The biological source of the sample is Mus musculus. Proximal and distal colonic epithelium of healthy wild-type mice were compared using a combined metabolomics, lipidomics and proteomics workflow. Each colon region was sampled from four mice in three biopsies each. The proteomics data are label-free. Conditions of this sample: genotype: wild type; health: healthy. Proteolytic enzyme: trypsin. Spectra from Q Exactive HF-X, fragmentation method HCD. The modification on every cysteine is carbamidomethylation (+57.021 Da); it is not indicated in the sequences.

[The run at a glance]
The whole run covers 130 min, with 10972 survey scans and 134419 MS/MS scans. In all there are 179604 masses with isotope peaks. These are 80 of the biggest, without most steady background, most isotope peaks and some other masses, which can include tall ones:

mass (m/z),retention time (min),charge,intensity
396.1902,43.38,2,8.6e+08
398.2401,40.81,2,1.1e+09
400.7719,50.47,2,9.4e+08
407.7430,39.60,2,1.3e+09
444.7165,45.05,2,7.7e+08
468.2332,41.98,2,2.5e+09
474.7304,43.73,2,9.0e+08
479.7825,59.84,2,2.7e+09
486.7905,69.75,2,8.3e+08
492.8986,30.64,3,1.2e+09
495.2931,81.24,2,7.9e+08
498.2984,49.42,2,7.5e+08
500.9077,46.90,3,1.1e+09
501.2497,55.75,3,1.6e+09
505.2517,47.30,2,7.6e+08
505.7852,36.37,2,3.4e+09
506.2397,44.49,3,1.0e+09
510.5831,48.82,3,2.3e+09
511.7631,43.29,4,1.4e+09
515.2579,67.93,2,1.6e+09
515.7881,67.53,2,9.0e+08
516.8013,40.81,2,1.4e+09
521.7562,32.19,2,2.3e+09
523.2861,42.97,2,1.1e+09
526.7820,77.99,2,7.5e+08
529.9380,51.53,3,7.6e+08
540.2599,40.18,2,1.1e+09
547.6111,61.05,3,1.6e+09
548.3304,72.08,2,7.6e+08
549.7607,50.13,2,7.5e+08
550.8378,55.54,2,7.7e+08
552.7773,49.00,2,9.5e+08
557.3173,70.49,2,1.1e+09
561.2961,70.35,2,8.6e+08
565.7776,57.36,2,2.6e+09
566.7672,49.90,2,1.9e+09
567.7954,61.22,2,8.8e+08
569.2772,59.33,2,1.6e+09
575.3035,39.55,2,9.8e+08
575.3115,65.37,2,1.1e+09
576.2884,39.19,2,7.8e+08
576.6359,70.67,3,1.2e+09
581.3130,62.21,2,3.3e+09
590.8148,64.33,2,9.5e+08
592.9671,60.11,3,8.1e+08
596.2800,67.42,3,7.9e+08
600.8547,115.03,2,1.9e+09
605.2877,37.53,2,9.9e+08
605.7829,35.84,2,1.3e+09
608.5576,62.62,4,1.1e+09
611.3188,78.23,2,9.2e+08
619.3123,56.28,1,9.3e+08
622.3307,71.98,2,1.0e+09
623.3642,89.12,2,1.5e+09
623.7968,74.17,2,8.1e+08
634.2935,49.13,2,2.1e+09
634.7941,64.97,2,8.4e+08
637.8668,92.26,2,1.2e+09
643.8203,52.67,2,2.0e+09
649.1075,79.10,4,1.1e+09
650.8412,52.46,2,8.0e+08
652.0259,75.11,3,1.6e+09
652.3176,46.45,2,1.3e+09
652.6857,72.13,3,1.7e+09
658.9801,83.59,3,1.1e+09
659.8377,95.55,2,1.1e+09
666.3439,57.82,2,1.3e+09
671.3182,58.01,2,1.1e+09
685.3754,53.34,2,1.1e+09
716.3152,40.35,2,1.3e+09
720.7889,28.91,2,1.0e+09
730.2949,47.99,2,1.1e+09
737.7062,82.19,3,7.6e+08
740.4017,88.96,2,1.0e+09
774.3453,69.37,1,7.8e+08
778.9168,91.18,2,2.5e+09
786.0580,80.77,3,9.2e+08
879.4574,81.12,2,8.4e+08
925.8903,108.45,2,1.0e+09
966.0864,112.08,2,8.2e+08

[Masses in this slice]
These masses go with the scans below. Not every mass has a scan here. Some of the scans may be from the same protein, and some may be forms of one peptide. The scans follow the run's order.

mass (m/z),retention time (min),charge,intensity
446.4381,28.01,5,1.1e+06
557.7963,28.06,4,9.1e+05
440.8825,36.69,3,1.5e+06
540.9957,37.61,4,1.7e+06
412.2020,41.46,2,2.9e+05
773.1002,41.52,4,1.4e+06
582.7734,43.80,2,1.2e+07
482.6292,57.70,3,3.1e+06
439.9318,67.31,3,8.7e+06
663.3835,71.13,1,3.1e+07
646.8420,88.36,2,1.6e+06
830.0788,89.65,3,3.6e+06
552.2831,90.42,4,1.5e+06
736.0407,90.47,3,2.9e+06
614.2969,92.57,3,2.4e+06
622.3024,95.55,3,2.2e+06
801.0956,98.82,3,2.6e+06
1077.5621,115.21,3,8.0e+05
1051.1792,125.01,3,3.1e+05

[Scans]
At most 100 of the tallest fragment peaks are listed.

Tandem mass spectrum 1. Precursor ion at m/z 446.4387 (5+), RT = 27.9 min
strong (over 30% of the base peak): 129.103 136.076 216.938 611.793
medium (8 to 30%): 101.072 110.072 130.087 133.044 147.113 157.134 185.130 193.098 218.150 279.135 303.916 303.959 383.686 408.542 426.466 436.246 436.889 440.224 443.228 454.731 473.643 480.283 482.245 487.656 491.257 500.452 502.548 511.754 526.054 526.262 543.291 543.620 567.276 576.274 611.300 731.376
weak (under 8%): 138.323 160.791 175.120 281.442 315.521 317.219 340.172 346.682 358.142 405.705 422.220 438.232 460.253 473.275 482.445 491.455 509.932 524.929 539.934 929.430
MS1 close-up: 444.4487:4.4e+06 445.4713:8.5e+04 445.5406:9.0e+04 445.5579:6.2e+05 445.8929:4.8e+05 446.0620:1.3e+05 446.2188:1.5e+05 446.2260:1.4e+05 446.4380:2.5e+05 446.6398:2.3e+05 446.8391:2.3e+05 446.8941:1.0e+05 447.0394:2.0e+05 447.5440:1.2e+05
Peak assignments: y1 at 147.113, y2 at 218.150, y3 at 317.219, y4 at 480.283, y14+++ at 543.291, b4 at 473.275, y1-H2O at 129.103, y1-NH3 at 130.087, immonium Q at 101.072, immonium H at 110.072, immonium C(cam) at 133.044, immonium Y at 136.076
Leading candidate: KTDKQPAQRPSHCTIYVAK 90%

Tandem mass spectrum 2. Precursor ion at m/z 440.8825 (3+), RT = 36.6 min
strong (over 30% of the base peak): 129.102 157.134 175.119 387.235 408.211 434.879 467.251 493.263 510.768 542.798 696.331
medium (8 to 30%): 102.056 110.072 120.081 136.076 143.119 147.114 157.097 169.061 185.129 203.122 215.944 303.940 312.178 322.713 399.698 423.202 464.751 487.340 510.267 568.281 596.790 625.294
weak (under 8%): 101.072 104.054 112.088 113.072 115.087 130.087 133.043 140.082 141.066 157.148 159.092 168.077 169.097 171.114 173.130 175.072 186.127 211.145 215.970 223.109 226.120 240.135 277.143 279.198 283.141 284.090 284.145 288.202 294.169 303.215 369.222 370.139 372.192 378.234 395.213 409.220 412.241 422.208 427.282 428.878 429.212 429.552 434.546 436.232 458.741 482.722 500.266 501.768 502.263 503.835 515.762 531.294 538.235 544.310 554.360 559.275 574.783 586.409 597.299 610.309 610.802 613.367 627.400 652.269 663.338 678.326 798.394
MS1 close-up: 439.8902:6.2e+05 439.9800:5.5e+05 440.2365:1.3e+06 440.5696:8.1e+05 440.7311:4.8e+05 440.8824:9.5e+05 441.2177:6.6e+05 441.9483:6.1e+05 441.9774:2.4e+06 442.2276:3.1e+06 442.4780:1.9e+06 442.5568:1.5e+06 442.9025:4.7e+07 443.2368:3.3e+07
Peak assignments: y1 at 175.119, y4++ at 279.198, y5++ at 322.713, y6++ at 387.235, y7++ at 467.251, y8++ at 510.768, y9++ at 568.281, y10++ at 596.790, y3-NH3 at 427.282, y5-NH3 at 627.400, y6-H2O++ at 378.234, y7-NH3++ at 458.741, y9-H2O++ at 559.275, b2-H2O at 168.077, b2-NH3 at 169.061, b3-NH3 at 284.090, b4-H2O at 370.139, a1 at 101.072, prec-H2O+++ at 434.879, immonium E at 102.056, immonium R-NH3 at 112.088, immonium C(cam) at 133.043
Leading candidate: QGDSCESIIRR 99%

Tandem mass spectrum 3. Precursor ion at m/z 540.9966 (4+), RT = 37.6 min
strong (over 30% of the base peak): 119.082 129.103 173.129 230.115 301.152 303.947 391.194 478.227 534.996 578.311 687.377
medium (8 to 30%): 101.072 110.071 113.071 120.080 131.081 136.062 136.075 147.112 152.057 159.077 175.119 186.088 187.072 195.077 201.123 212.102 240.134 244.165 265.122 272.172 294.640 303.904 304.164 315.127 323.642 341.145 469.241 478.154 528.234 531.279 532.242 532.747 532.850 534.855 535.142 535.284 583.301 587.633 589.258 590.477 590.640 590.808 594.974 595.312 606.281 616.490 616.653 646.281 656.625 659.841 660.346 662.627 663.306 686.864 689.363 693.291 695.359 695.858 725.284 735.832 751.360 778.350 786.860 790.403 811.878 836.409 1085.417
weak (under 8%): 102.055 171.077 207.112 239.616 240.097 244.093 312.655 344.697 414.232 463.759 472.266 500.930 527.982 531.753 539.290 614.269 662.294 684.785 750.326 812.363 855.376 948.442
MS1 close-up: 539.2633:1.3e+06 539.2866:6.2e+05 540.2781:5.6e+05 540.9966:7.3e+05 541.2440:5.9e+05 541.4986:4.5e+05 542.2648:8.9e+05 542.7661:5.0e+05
Peak assignments: y1 at 175.119, y2 at 304.164, y3 at 391.194, y4 at 478.227, y4++ at 239.616, y5 at 606.281, y6 at 663.306, y9 at 948.442, y11++ at 595.312, y15++ at 811.878, b2 at 159.077, b7 at 725.284, b13++ at 693.291, b15++ at 778.350, y5-NH3 at 589.258, y5-H2O++ at 294.640, y6-NH3 at 646.281, y6-NH3++ at 323.642, b13-NH3++ at 684.785, a2 at 131.081, KDG internal at 301.152, LKDG internal at 414.232, immonium Q at 101.072, immonium E at 102.055, immonium H at 110.071
Leading candidate: GTENHGESCLKDGLGQSSER 99%

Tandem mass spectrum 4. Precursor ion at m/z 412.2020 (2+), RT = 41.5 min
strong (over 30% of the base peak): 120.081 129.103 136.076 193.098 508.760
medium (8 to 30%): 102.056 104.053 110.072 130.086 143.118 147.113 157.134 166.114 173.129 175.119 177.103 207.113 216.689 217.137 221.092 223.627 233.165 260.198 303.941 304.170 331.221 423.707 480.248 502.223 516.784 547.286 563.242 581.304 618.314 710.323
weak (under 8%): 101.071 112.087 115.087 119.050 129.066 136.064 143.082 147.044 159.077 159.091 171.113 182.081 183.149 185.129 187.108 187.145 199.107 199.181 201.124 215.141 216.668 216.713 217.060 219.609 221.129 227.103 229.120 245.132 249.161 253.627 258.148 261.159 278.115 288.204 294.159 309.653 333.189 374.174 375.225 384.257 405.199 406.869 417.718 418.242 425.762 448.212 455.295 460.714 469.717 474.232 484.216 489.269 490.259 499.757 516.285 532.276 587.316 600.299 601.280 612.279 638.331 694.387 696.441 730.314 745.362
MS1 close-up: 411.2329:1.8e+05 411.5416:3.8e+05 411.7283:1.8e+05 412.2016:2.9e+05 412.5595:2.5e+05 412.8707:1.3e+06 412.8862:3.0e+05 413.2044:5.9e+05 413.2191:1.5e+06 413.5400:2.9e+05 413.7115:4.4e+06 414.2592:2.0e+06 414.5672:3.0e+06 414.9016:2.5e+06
Peak assignments: y1 at 175.119, y3 at 333.189, y4 at 448.212, y5 at 563.242, y6 at 710.323, b2 at 261.159, a2 at 233.165, immonium R-NH3 at 112.087, immonium F at 120.081
Leading candidate: LFDDASR 90%

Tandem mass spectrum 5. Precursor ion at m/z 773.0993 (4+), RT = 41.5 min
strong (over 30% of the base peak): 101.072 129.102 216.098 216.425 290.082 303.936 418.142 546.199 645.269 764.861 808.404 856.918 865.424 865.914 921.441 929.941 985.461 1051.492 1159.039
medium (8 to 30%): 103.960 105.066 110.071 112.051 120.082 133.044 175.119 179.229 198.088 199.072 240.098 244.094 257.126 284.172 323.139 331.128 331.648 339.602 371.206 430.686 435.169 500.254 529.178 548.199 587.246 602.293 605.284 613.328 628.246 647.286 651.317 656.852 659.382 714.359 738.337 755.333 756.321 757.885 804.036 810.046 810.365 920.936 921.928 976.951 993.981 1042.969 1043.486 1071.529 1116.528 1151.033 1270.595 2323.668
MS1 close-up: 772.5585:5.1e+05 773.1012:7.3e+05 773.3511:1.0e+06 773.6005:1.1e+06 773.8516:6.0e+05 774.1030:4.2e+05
Peak assignments: y2 at 284.172, y3 at 371.206, y4 at 500.254, y5 at 613.328, y9 at 1071.529, y11++ at 656.852, y12++ at 714.359, y13++ at 757.885, y14++ at 808.404, y15++ at 865.424, y16++ at 929.941, y17++ at 993.981, y18++ at 1051.492, y20++ at 1159.039, b2 at 290.082, b3 at 418.142, b4 at 546.199, b5 at 645.269, y1-H2O at 129.102, y15-NH3++ at 856.918, y16-H2O++ at 920.936, y16-NH3++ at 921.441, y17-NH3++ at 985.461, y18-NH3++ at 1042.969, b4-NH3 at 529.178, b5-NH3 at 628.246, a1 at 133.044, QS-H2O internal at 198.088, QS internal at 216.098, QD internal at 244.094, QQ internal at 257.126, SQD internal at 331.128, immonium Q at 101.072, immonium H at 110.071
Leading candidate: CEQQVQSQDQENTSDLKNSEQIESHK 99%

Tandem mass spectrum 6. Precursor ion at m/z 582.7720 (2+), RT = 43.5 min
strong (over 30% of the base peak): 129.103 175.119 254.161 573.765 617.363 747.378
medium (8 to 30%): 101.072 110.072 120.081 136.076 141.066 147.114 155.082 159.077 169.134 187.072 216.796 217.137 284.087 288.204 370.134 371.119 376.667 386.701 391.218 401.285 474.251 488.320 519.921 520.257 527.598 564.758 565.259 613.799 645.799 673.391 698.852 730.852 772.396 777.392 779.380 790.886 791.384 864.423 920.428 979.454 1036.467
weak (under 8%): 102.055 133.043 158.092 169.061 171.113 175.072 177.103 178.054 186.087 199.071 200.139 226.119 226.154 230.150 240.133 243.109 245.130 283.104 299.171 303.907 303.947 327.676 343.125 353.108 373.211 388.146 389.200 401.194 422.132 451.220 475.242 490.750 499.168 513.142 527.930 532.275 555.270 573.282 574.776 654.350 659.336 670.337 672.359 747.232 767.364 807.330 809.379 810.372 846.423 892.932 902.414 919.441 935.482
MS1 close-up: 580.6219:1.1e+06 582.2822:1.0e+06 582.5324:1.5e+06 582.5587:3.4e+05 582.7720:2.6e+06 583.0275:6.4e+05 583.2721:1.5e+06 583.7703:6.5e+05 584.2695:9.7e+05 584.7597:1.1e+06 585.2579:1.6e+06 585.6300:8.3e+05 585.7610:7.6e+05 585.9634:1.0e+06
Peak assignments: y1 at 175.119, y2 at 288.204, y3 at 401.285, y4 at 488.320, y5 at 617.363, y6 at 777.392, y6++ at 389.200, y7 at 864.423, y8 at 979.454, y9 at 1036.467, b2 at 186.087, b4 at 388.146, y7-H2O at 846.423, b2-NH3 at 169.061, b3-H2O at 283.104, b3-NH3 at 284.087, b4-H2O at 370.134, b4-NH3 at 371.119, b7-NH3 at 747.232, a1 at 101.072, a2 at 158.092, prec-H2O++ at 573.765, immonium E at 102.055, immonium C(cam) at 133.043
Leading candidate: QGDSCESIIR 99%

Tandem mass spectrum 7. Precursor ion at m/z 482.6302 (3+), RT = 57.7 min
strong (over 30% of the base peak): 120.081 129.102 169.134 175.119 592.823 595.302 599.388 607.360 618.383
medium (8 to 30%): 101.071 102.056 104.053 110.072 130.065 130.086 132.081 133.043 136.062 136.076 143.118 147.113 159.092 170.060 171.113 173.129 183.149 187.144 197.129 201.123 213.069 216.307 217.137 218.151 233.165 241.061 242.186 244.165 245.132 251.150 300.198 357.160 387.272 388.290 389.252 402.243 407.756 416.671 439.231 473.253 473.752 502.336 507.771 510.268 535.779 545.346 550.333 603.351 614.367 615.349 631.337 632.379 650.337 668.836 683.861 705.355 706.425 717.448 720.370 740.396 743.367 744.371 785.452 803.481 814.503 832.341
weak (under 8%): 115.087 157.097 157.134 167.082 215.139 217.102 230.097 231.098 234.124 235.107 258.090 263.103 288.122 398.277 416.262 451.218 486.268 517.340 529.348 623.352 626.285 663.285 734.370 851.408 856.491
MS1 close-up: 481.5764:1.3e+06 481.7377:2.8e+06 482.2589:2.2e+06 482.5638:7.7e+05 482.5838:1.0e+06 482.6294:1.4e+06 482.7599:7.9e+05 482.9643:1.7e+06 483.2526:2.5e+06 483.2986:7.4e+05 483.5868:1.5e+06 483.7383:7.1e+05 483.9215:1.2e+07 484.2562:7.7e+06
Peak assignments: y1 at 147.113, y3 at 388.290, y4 at 517.340, y5 at 618.383, y6 at 717.448, y7 at 814.503, y7++ at 407.756, b4 at 398.277, b5 at 545.346, b6 at 632.379, y1-H2O at 129.102, y1-NH3 at 130.086, b6-H2O at 614.367, b6-NH3 at 615.349, immonium E at 102.056, immonium F at 120.081
Leading candidate: KVVAFSPVTELKK 99%
Likely interfering peptide: CPVGYVLR (2+), giving y1 at 175.119, b2 at 258.090, b3 at 357.160, y3 at 387.272, y4 at 550.333, y5 at 607.360, y6 at 706.425, y7 at 803.481

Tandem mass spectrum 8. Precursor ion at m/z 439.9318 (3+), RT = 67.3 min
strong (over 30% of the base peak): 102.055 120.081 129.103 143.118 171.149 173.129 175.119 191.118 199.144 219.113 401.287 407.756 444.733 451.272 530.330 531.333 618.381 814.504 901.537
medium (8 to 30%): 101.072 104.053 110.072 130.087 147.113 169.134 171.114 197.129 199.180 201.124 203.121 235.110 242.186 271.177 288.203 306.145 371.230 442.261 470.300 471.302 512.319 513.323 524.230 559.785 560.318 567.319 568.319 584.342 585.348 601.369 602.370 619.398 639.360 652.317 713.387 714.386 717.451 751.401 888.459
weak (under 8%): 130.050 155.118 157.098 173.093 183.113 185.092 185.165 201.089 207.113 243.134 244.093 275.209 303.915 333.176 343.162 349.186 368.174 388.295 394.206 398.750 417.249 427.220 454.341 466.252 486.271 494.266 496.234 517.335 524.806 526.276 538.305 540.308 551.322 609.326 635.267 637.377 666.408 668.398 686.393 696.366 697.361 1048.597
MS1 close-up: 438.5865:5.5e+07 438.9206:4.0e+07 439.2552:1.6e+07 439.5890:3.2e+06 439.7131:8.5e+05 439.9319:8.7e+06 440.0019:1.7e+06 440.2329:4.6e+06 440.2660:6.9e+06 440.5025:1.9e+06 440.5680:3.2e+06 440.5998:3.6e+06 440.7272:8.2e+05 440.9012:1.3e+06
Against scan 7, the neutral mass is about 128.10 Da lighter. The peaks in common include that scan's y1, y3, y4, y5, y6, y7 and y7++. Shifted by that mass: that scan's b5 to 417.249 (b4 here).
Peak assignments: y1 at 147.113, y2 at 275.209, y3 at 388.295, y4 at 517.335, y5 at 618.381, y6 at 717.451, y7 at 814.504, y7++ at 407.756, y8 at 901.537, y8++ at 451.272, y9 at 1048.597, y9++ at 524.806, b2 at 199.144, b4 at 417.249, y1-H2O at 129.103, y1-NH3 at 130.087, y7-H2O++ at 398.750, y10-H2O++ at 551.322, b5-H2O at 486.271, a2 at 171.149, a3 at 242.186, AFS internal at 306.145, PVTE internal at 427.220, PVTELK internal at 668.398, immonium E at 102.055, immonium F at 120.081
Leading candidate: VVAFSPVTELKK 99%
Likely interfering peptide: KLEVNEAELLR (3+), giving y1 at 175.119, y2 at 288.203, b3 at 371.230, y3 at 401.287, b4 at 470.300, y4 at 530.330, b5 at 584.342, y5 at 601.369, b6 at 713.387

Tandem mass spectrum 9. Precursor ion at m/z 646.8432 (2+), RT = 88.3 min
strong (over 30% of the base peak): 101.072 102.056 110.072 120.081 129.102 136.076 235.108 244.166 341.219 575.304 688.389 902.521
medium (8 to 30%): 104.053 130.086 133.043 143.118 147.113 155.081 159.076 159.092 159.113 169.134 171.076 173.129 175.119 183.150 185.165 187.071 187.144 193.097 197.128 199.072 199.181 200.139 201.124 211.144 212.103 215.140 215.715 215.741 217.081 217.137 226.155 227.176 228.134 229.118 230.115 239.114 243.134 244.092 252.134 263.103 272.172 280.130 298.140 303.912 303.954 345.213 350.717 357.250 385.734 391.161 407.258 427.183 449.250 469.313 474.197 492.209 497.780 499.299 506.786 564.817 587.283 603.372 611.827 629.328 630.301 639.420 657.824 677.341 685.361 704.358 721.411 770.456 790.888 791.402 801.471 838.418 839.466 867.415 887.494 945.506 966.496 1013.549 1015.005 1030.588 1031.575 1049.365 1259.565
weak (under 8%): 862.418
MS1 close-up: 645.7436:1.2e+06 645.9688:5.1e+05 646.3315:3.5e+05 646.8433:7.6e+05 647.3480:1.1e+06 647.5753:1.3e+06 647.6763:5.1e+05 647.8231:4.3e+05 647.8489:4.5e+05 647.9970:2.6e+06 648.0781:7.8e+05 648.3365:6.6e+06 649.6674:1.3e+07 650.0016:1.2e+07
Peak assignments: y1 at 147.113, y2 at 244.166, y3 at 345.213, y5 at 575.304, y6 at 688.389, y7 at 801.471, y8 at 902.521, y9 at 1030.588, b2 at 263.103, b3 at 391.161, b4 at 492.209, y1-H2O at 129.102, y1-NH3 at 130.086, y2-H2O at 226.155, y9-NH3 at 1013.549, y9-H2O++ at 506.786, b4-H2O at 474.197, b5-H2O at 587.283, a2 at 235.108, immonium Q at 101.072, immonium E at 102.056, immonium F at 120.081
Leading candidate: DFQTLLTETPK 99%
Likely interfering peptide: ESVELPLTHPEYYEEMGIKPPK (4+), giving b2 at 217.081, y3 at 341.219, y4 at 469.313, y6 at 639.420, y7 at 770.456

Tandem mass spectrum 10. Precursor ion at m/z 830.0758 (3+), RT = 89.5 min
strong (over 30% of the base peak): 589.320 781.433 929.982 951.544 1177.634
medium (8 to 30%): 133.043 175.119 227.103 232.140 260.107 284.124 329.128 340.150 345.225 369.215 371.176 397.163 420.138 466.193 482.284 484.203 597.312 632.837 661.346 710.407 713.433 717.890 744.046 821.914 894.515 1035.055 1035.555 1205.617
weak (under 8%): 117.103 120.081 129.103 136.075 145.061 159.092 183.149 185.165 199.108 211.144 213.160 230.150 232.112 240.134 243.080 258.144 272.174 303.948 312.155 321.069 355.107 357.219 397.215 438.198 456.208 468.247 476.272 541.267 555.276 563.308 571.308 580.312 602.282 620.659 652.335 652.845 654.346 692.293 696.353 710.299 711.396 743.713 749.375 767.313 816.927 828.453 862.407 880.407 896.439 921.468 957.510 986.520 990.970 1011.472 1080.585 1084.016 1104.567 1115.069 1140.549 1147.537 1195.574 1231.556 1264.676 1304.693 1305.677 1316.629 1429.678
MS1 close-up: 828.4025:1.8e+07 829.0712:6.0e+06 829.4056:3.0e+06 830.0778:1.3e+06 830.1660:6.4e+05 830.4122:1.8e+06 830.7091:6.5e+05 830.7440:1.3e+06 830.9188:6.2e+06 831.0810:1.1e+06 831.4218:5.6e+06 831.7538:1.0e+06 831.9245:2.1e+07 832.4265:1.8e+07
Peak assignments: y1 at 175.119, y6 at 713.433, y6++ at 357.219, y7 at 828.453, y8 at 957.510, y9 at 1104.567, y10 at 1205.617, y11 at 1304.693, y11++ at 652.845, y15++ at 816.927, y17++ at 929.982, y18++ at 986.520, y19++ at 1035.055, y20++ at 1115.069, y20+++ at 743.713, b2 at 260.107, b3 at 420.138, y17-NH3++ at 921.468, a2 at 232.112, immonium F at 120.081, immonium C(cam) at 133.043, y20+++ M+1 at 744.046, y19++ M+1 at 1035.555
Leading candidate: VCCPLPEGSALVTFEDPKVVDR 99%

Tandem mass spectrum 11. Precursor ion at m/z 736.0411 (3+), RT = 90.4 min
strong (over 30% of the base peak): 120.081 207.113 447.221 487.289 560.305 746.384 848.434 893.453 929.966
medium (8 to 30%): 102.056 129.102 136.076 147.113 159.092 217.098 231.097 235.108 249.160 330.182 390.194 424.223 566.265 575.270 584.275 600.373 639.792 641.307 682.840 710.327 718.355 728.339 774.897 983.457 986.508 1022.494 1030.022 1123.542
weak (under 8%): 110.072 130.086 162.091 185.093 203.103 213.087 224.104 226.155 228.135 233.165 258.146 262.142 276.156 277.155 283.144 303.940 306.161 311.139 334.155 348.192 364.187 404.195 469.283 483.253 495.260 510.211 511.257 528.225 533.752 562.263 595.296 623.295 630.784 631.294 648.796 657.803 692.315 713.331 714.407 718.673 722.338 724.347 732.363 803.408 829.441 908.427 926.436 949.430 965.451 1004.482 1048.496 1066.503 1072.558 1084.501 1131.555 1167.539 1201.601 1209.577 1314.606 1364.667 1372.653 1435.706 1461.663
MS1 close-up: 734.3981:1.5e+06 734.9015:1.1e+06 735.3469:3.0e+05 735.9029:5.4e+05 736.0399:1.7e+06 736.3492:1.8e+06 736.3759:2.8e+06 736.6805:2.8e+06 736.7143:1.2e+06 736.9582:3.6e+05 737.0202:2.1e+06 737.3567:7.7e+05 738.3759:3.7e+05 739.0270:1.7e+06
Peak assignments: y1 at 147.113, y2 at 262.142, y4 at 487.289, y5 at 600.373, y7 at 829.441, y9 at 1072.558, y10 at 1201.601, y11 at 1364.667, y11++ at 682.840, y12 at 1435.706, y12++ at 718.355, y13++ at 774.897, y14++ at 848.434, y15++ at 929.966, y16++ at 986.508, y17++ at 1030.022, b2 at 235.108, b3 at 348.192, b4 at 511.257, y1-H2O at 129.102, y1-NH3 at 130.086, y4-H2O at 469.283, b2-H2O at 217.098, b3-H2O at 330.182, a2 at 207.113, PK internal at 226.155, LY-CO internal at 249.160, LY internal at 277.155, YF-CO internal at 283.144, YF internal at 311.139, SLY internal at 364.187, LYF internal at 424.223, YFLA internal at 495.260, immonium E at 102.056, immonium F at 120.081, immonium Y at 136.076
Leading candidate: FSLYFLAYEDKNDIPKDK 99%
Likely interfering peptide: EGFGHLSPTGTTEFWLGNEK (3+), giving y2 at 276.156, y4 at 447.221, y5 at 560.305, b6 at 641.307, b7 at 728.339, y6 at 746.384, y7 at 893.453, b9 at 926.436, b10 at 983.457, y8 at 1022.494, b11 at 1084.501, y9 at 1123.542, b13 at 1314.606, b14 at 1461.663

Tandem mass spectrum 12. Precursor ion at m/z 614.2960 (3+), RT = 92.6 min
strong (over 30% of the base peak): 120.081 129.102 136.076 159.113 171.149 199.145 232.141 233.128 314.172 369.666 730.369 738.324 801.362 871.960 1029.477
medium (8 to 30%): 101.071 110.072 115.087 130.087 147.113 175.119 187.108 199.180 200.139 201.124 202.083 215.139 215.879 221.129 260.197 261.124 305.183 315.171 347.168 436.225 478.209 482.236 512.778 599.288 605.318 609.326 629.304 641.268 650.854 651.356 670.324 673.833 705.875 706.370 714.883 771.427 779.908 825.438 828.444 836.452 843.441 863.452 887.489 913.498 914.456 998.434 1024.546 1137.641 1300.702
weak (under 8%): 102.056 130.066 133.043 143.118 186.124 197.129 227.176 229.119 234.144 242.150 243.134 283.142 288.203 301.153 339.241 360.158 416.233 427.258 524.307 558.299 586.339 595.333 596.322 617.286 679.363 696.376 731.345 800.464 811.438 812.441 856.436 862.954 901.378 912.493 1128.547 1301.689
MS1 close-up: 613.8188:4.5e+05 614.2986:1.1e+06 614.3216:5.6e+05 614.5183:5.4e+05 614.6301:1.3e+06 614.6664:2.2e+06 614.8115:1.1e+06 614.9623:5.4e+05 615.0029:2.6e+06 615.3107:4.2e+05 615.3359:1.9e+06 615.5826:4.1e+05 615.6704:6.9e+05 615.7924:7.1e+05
Peak assignments: y1 at 175.119, y2 at 232.141, y3 at 347.168, y4 at 478.209, y5 at 641.268, y6 at 738.324, y6++ at 369.666, y8 at 998.434, b2 at 186.124, b6 at 696.376, b7 at 843.441, b7-H2O at 825.438, b11-NH3++ at 673.833, immonium F at 120.081, immonium Y at 136.076
Leading candidate: GKYFVTFPYPYMN(deam)GR 99%

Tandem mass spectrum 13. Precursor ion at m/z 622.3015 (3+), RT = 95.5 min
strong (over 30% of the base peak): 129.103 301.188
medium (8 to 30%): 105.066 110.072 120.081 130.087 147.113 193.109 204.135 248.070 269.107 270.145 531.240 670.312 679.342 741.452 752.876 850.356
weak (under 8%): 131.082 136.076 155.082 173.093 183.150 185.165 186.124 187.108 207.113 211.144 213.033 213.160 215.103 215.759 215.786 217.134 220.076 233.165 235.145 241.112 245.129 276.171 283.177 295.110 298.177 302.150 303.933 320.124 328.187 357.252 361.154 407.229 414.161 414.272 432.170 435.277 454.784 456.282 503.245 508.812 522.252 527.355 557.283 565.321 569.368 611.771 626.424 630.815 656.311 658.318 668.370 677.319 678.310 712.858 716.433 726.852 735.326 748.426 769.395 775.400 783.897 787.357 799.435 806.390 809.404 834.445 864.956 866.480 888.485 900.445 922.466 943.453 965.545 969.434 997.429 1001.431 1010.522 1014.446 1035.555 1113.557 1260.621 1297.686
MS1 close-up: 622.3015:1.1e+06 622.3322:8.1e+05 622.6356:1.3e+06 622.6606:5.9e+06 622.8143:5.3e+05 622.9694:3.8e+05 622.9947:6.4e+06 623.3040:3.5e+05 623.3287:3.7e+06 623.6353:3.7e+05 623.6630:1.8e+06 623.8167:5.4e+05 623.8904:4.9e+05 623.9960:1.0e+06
Peak assignments: y1 at 147.113, y3 at 357.252, y7 at 806.390, y8 at 943.453, y10 at 1113.557, y10++ at 557.283, y11 at 1260.621, y11++ at 630.815, y12++ at 679.342, y13++ at 752.876, b2 at 248.070, b3 at 361.154, y1-H2O at 129.103, y1-NH3 at 130.087, a2 at 220.076, PFG internal at 302.150, immonium H at 110.072, immonium F at 120.081
Leading candidate: SCLFPFGLHCTGMPIK 98%
Likely interfering peptide: HMYVFGDFKDVLIPGK (3+), giving y2 at 204.135, b2 at 269.107, y3 at 301.188, y4 at 414.272, b3 at 432.170, y5 at 527.355, b4 at 531.240, y6 at 626.424, b5 at 678.310, b6 at 735.326, y7 at 741.452, b7 at 850.356, b8 at 997.429

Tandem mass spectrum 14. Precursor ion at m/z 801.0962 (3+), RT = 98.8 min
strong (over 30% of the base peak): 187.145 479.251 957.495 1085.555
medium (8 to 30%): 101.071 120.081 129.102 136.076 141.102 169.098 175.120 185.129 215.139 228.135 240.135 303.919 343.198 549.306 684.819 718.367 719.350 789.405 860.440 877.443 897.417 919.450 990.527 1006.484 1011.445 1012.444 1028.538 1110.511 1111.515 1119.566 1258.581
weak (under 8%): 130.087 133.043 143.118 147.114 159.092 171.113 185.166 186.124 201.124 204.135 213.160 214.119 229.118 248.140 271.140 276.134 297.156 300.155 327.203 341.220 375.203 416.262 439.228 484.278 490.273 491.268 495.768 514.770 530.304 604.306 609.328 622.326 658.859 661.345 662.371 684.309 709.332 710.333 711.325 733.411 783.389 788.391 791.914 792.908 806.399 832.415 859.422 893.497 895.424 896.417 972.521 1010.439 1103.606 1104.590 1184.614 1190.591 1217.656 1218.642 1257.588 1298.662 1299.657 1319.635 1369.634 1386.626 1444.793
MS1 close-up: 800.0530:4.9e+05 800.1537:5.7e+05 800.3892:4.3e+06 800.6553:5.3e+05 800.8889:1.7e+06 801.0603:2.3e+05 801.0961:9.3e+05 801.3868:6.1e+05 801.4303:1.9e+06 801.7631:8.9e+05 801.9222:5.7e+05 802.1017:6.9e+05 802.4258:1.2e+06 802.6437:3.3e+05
Peak assignments: y1 at 175.120, y4 at 416.262, y5 at 530.304, y6 at 661.345, y7 at 718.367, y8 at 789.405, y9 at 860.440, y10 at 957.495, y10++ at 479.251, y11 at 1028.538, y11++ at 514.770, y12 at 1085.555, y13 at 1184.614, y14 at 1298.662, b7 at 806.399, b8 at 877.443, b8++ at 439.228, b9 at 990.527, b9++ at 495.768, b10 at 1103.606, b11 at 1217.656, b11++ at 609.328, b12++ at 658.859, b14 at 1444.793, b2-H2O at 240.135, b7-H2O at 788.391, b8-H2O at 859.422, b9-H2O at 972.521, AP-CO internal at 141.102, AV-CO internal at 143.118, AP internal at 169.098, AV internal at 171.113, LA internal at 185.129, NV-CO internal at 186.124, SL internal at 201.124, NV internal at 214.119, LN internal at 228.135, NVG internal at 271.140, GAPA internal at 297.156, LNV internal at 327.203, ILN internal at 341.220, immonium F at 120.081, y14 M+1 at 1299.657
Leading candidate: EKSNFSLAILNVGAPAAGMNAAVR 99%
Likely interfering peptide: TIQFVDWCPTGFK (2+), giving y1 at 147.114, b2 at 215.139, b3 at 343.198, y5 at 549.306, y6 at 709.332, y8 at 1010.439

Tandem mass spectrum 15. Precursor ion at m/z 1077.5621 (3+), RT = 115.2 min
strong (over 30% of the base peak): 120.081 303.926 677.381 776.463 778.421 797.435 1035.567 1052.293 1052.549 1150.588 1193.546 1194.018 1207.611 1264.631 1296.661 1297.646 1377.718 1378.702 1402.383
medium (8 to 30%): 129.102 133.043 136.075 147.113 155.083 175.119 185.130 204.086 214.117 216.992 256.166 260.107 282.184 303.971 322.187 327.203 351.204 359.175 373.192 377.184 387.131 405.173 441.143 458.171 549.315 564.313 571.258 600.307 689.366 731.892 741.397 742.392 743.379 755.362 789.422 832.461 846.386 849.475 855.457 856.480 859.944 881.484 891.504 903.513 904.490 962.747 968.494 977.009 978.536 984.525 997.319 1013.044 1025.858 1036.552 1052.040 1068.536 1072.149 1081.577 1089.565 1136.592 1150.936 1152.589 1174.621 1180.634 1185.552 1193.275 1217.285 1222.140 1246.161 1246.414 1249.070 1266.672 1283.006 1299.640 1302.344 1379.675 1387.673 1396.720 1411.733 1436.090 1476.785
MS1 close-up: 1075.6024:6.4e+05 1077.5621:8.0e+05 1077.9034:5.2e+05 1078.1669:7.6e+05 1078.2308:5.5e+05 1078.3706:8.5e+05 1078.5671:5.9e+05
Peak assignments: y1 at 175.119, y2 at 322.187, y4 at 549.315, y6 at 677.381, y7 at 778.421, y8 at 891.504, y9 at 978.536, y10 at 1035.567, y11 at 1150.588, y12 at 1207.611, y13 at 1264.631, y14 at 1377.718, y14++ at 689.366, y15 at 1476.785, y22++ at 1136.592, b2 at 185.130, b3 at 256.166, b4 at 327.203, b12 at 1266.672, b14++ at 741.397, b15-NH3++ at 789.422, b21-H2O++ at 1089.565, b26-NH3++ at 1297.646, AAA internal at 214.117, LCV internal at 373.192, AAAY internal at 377.184, immonium F at 120.081, immonium C(cam) at 133.043, immonium Y at 136.075
Leading candidate: LAAAYN(deam)LLQHGITNLCVIGGDGSLTGANIFR 85% / LAAAYNLLQ(deam)HGITNLCVIGGDGSLTGANIFR 5%

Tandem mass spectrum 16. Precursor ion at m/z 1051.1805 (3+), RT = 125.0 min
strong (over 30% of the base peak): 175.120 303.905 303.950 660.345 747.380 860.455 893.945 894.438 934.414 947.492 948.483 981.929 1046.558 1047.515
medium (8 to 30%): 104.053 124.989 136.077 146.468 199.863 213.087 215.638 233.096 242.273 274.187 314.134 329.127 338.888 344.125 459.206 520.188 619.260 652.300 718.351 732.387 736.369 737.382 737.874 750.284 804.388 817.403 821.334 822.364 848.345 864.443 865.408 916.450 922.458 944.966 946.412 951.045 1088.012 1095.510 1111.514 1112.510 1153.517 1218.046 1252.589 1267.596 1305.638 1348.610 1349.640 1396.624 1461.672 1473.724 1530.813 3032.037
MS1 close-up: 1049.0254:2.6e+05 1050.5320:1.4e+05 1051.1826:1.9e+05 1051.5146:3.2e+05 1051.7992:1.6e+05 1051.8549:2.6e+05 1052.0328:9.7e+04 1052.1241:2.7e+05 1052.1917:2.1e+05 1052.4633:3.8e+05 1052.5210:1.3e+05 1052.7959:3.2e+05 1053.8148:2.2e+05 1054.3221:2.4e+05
Peak assignments: y1 at 175.120, y2 at 274.187, y6 at 660.345, y7 at 747.380, y8 at 860.455, y9 at 947.492, y10 at 1046.558, y12 at 1305.638, y14 at 1473.724, y14++ at 737.382, b5 at 520.188, b6 at 619.260, b7 at 750.284, b8 at 821.334, b9 at 934.414, b10 at 1047.515, b13 at 1348.610, b14 at 1461.672, DTP internal at 314.134, PAC internal at 329.127, immonium M at 104.053
Leading candidate: MGMEAVMALLEATP(ox)DTPACVVSLSGNQSVR via the M+1 peak 85% / none of these 15%

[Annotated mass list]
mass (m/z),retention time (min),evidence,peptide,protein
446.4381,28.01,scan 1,KTDKQPAQRPSHCTIYVAK,Lars1
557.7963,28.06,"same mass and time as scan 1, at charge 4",KTDKQPAQRPSHCTIYVAK,Lars1
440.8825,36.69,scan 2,QGDSCESIIRR,Lars1
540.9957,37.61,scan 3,GTENHGESCLKDGLGQSSER,Lrrfip1
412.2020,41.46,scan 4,LFDDASR,Setdb1
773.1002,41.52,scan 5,CEQQVQSQDQENTSDLKNSEQIESHK,Lrrfip1
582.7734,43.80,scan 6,QGDSCESIIR,Lars1
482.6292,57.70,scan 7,KVVAFSPVTELKK,Pfkl
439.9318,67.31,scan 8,VVAFSPVTELKK,Pfkl
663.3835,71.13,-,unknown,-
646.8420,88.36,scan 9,DFQTLLTETPK,Prom1
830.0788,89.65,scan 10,VCCPLPEGSALVTFEDPKVVDR,Ifi35
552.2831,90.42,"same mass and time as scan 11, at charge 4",FSLYFLAYEDKNDIPKDK,Glo1
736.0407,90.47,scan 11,FSLYFLAYEDKNDIPKDK,Glo1
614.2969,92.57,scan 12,GKYFVTFPYPYMN(deam)GR,Lars1
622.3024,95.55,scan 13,SCLFPFGLHCTGMPIK,Lars1
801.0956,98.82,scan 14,EKSNFSLAILNVGAPAAGMNAAVR,Pfkl
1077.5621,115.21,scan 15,LAAAYN(deam)LLQHGITNLCVIGGDGSLTGANIFR (site uncertain),Pfkl
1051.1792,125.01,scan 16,MGMEAVMALLEATP(ox)DTPACVVSLSGNQSVR via the M+1 peak,Pfkl

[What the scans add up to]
- Scans 1, 2, 6, 12 and 13: 5 peptides of Leucine--tRNA ligase, cytoplasmic (Lars1, Q8BMJ2). These scans cover residues 46-60, 85-100, 926-944 and 1091-1101 of its 1178 residues.
- Scans 3 and 5: 2 peptides of Leucine-rich repeat flightless-interacting protein 1 (Lrrfip1, Q3UZ39). These scans cover residues 311-336 and 436-455 of its 729 residues.
- Scans 7, 8, 14, 15 and 16: 5 peptides of ATP-dependent 6-phosphofructokinase, liver type (Pfkl, P12382). These scans cover residues 99-129, 316-345, 396-419 and 715-727 of its 780 residues.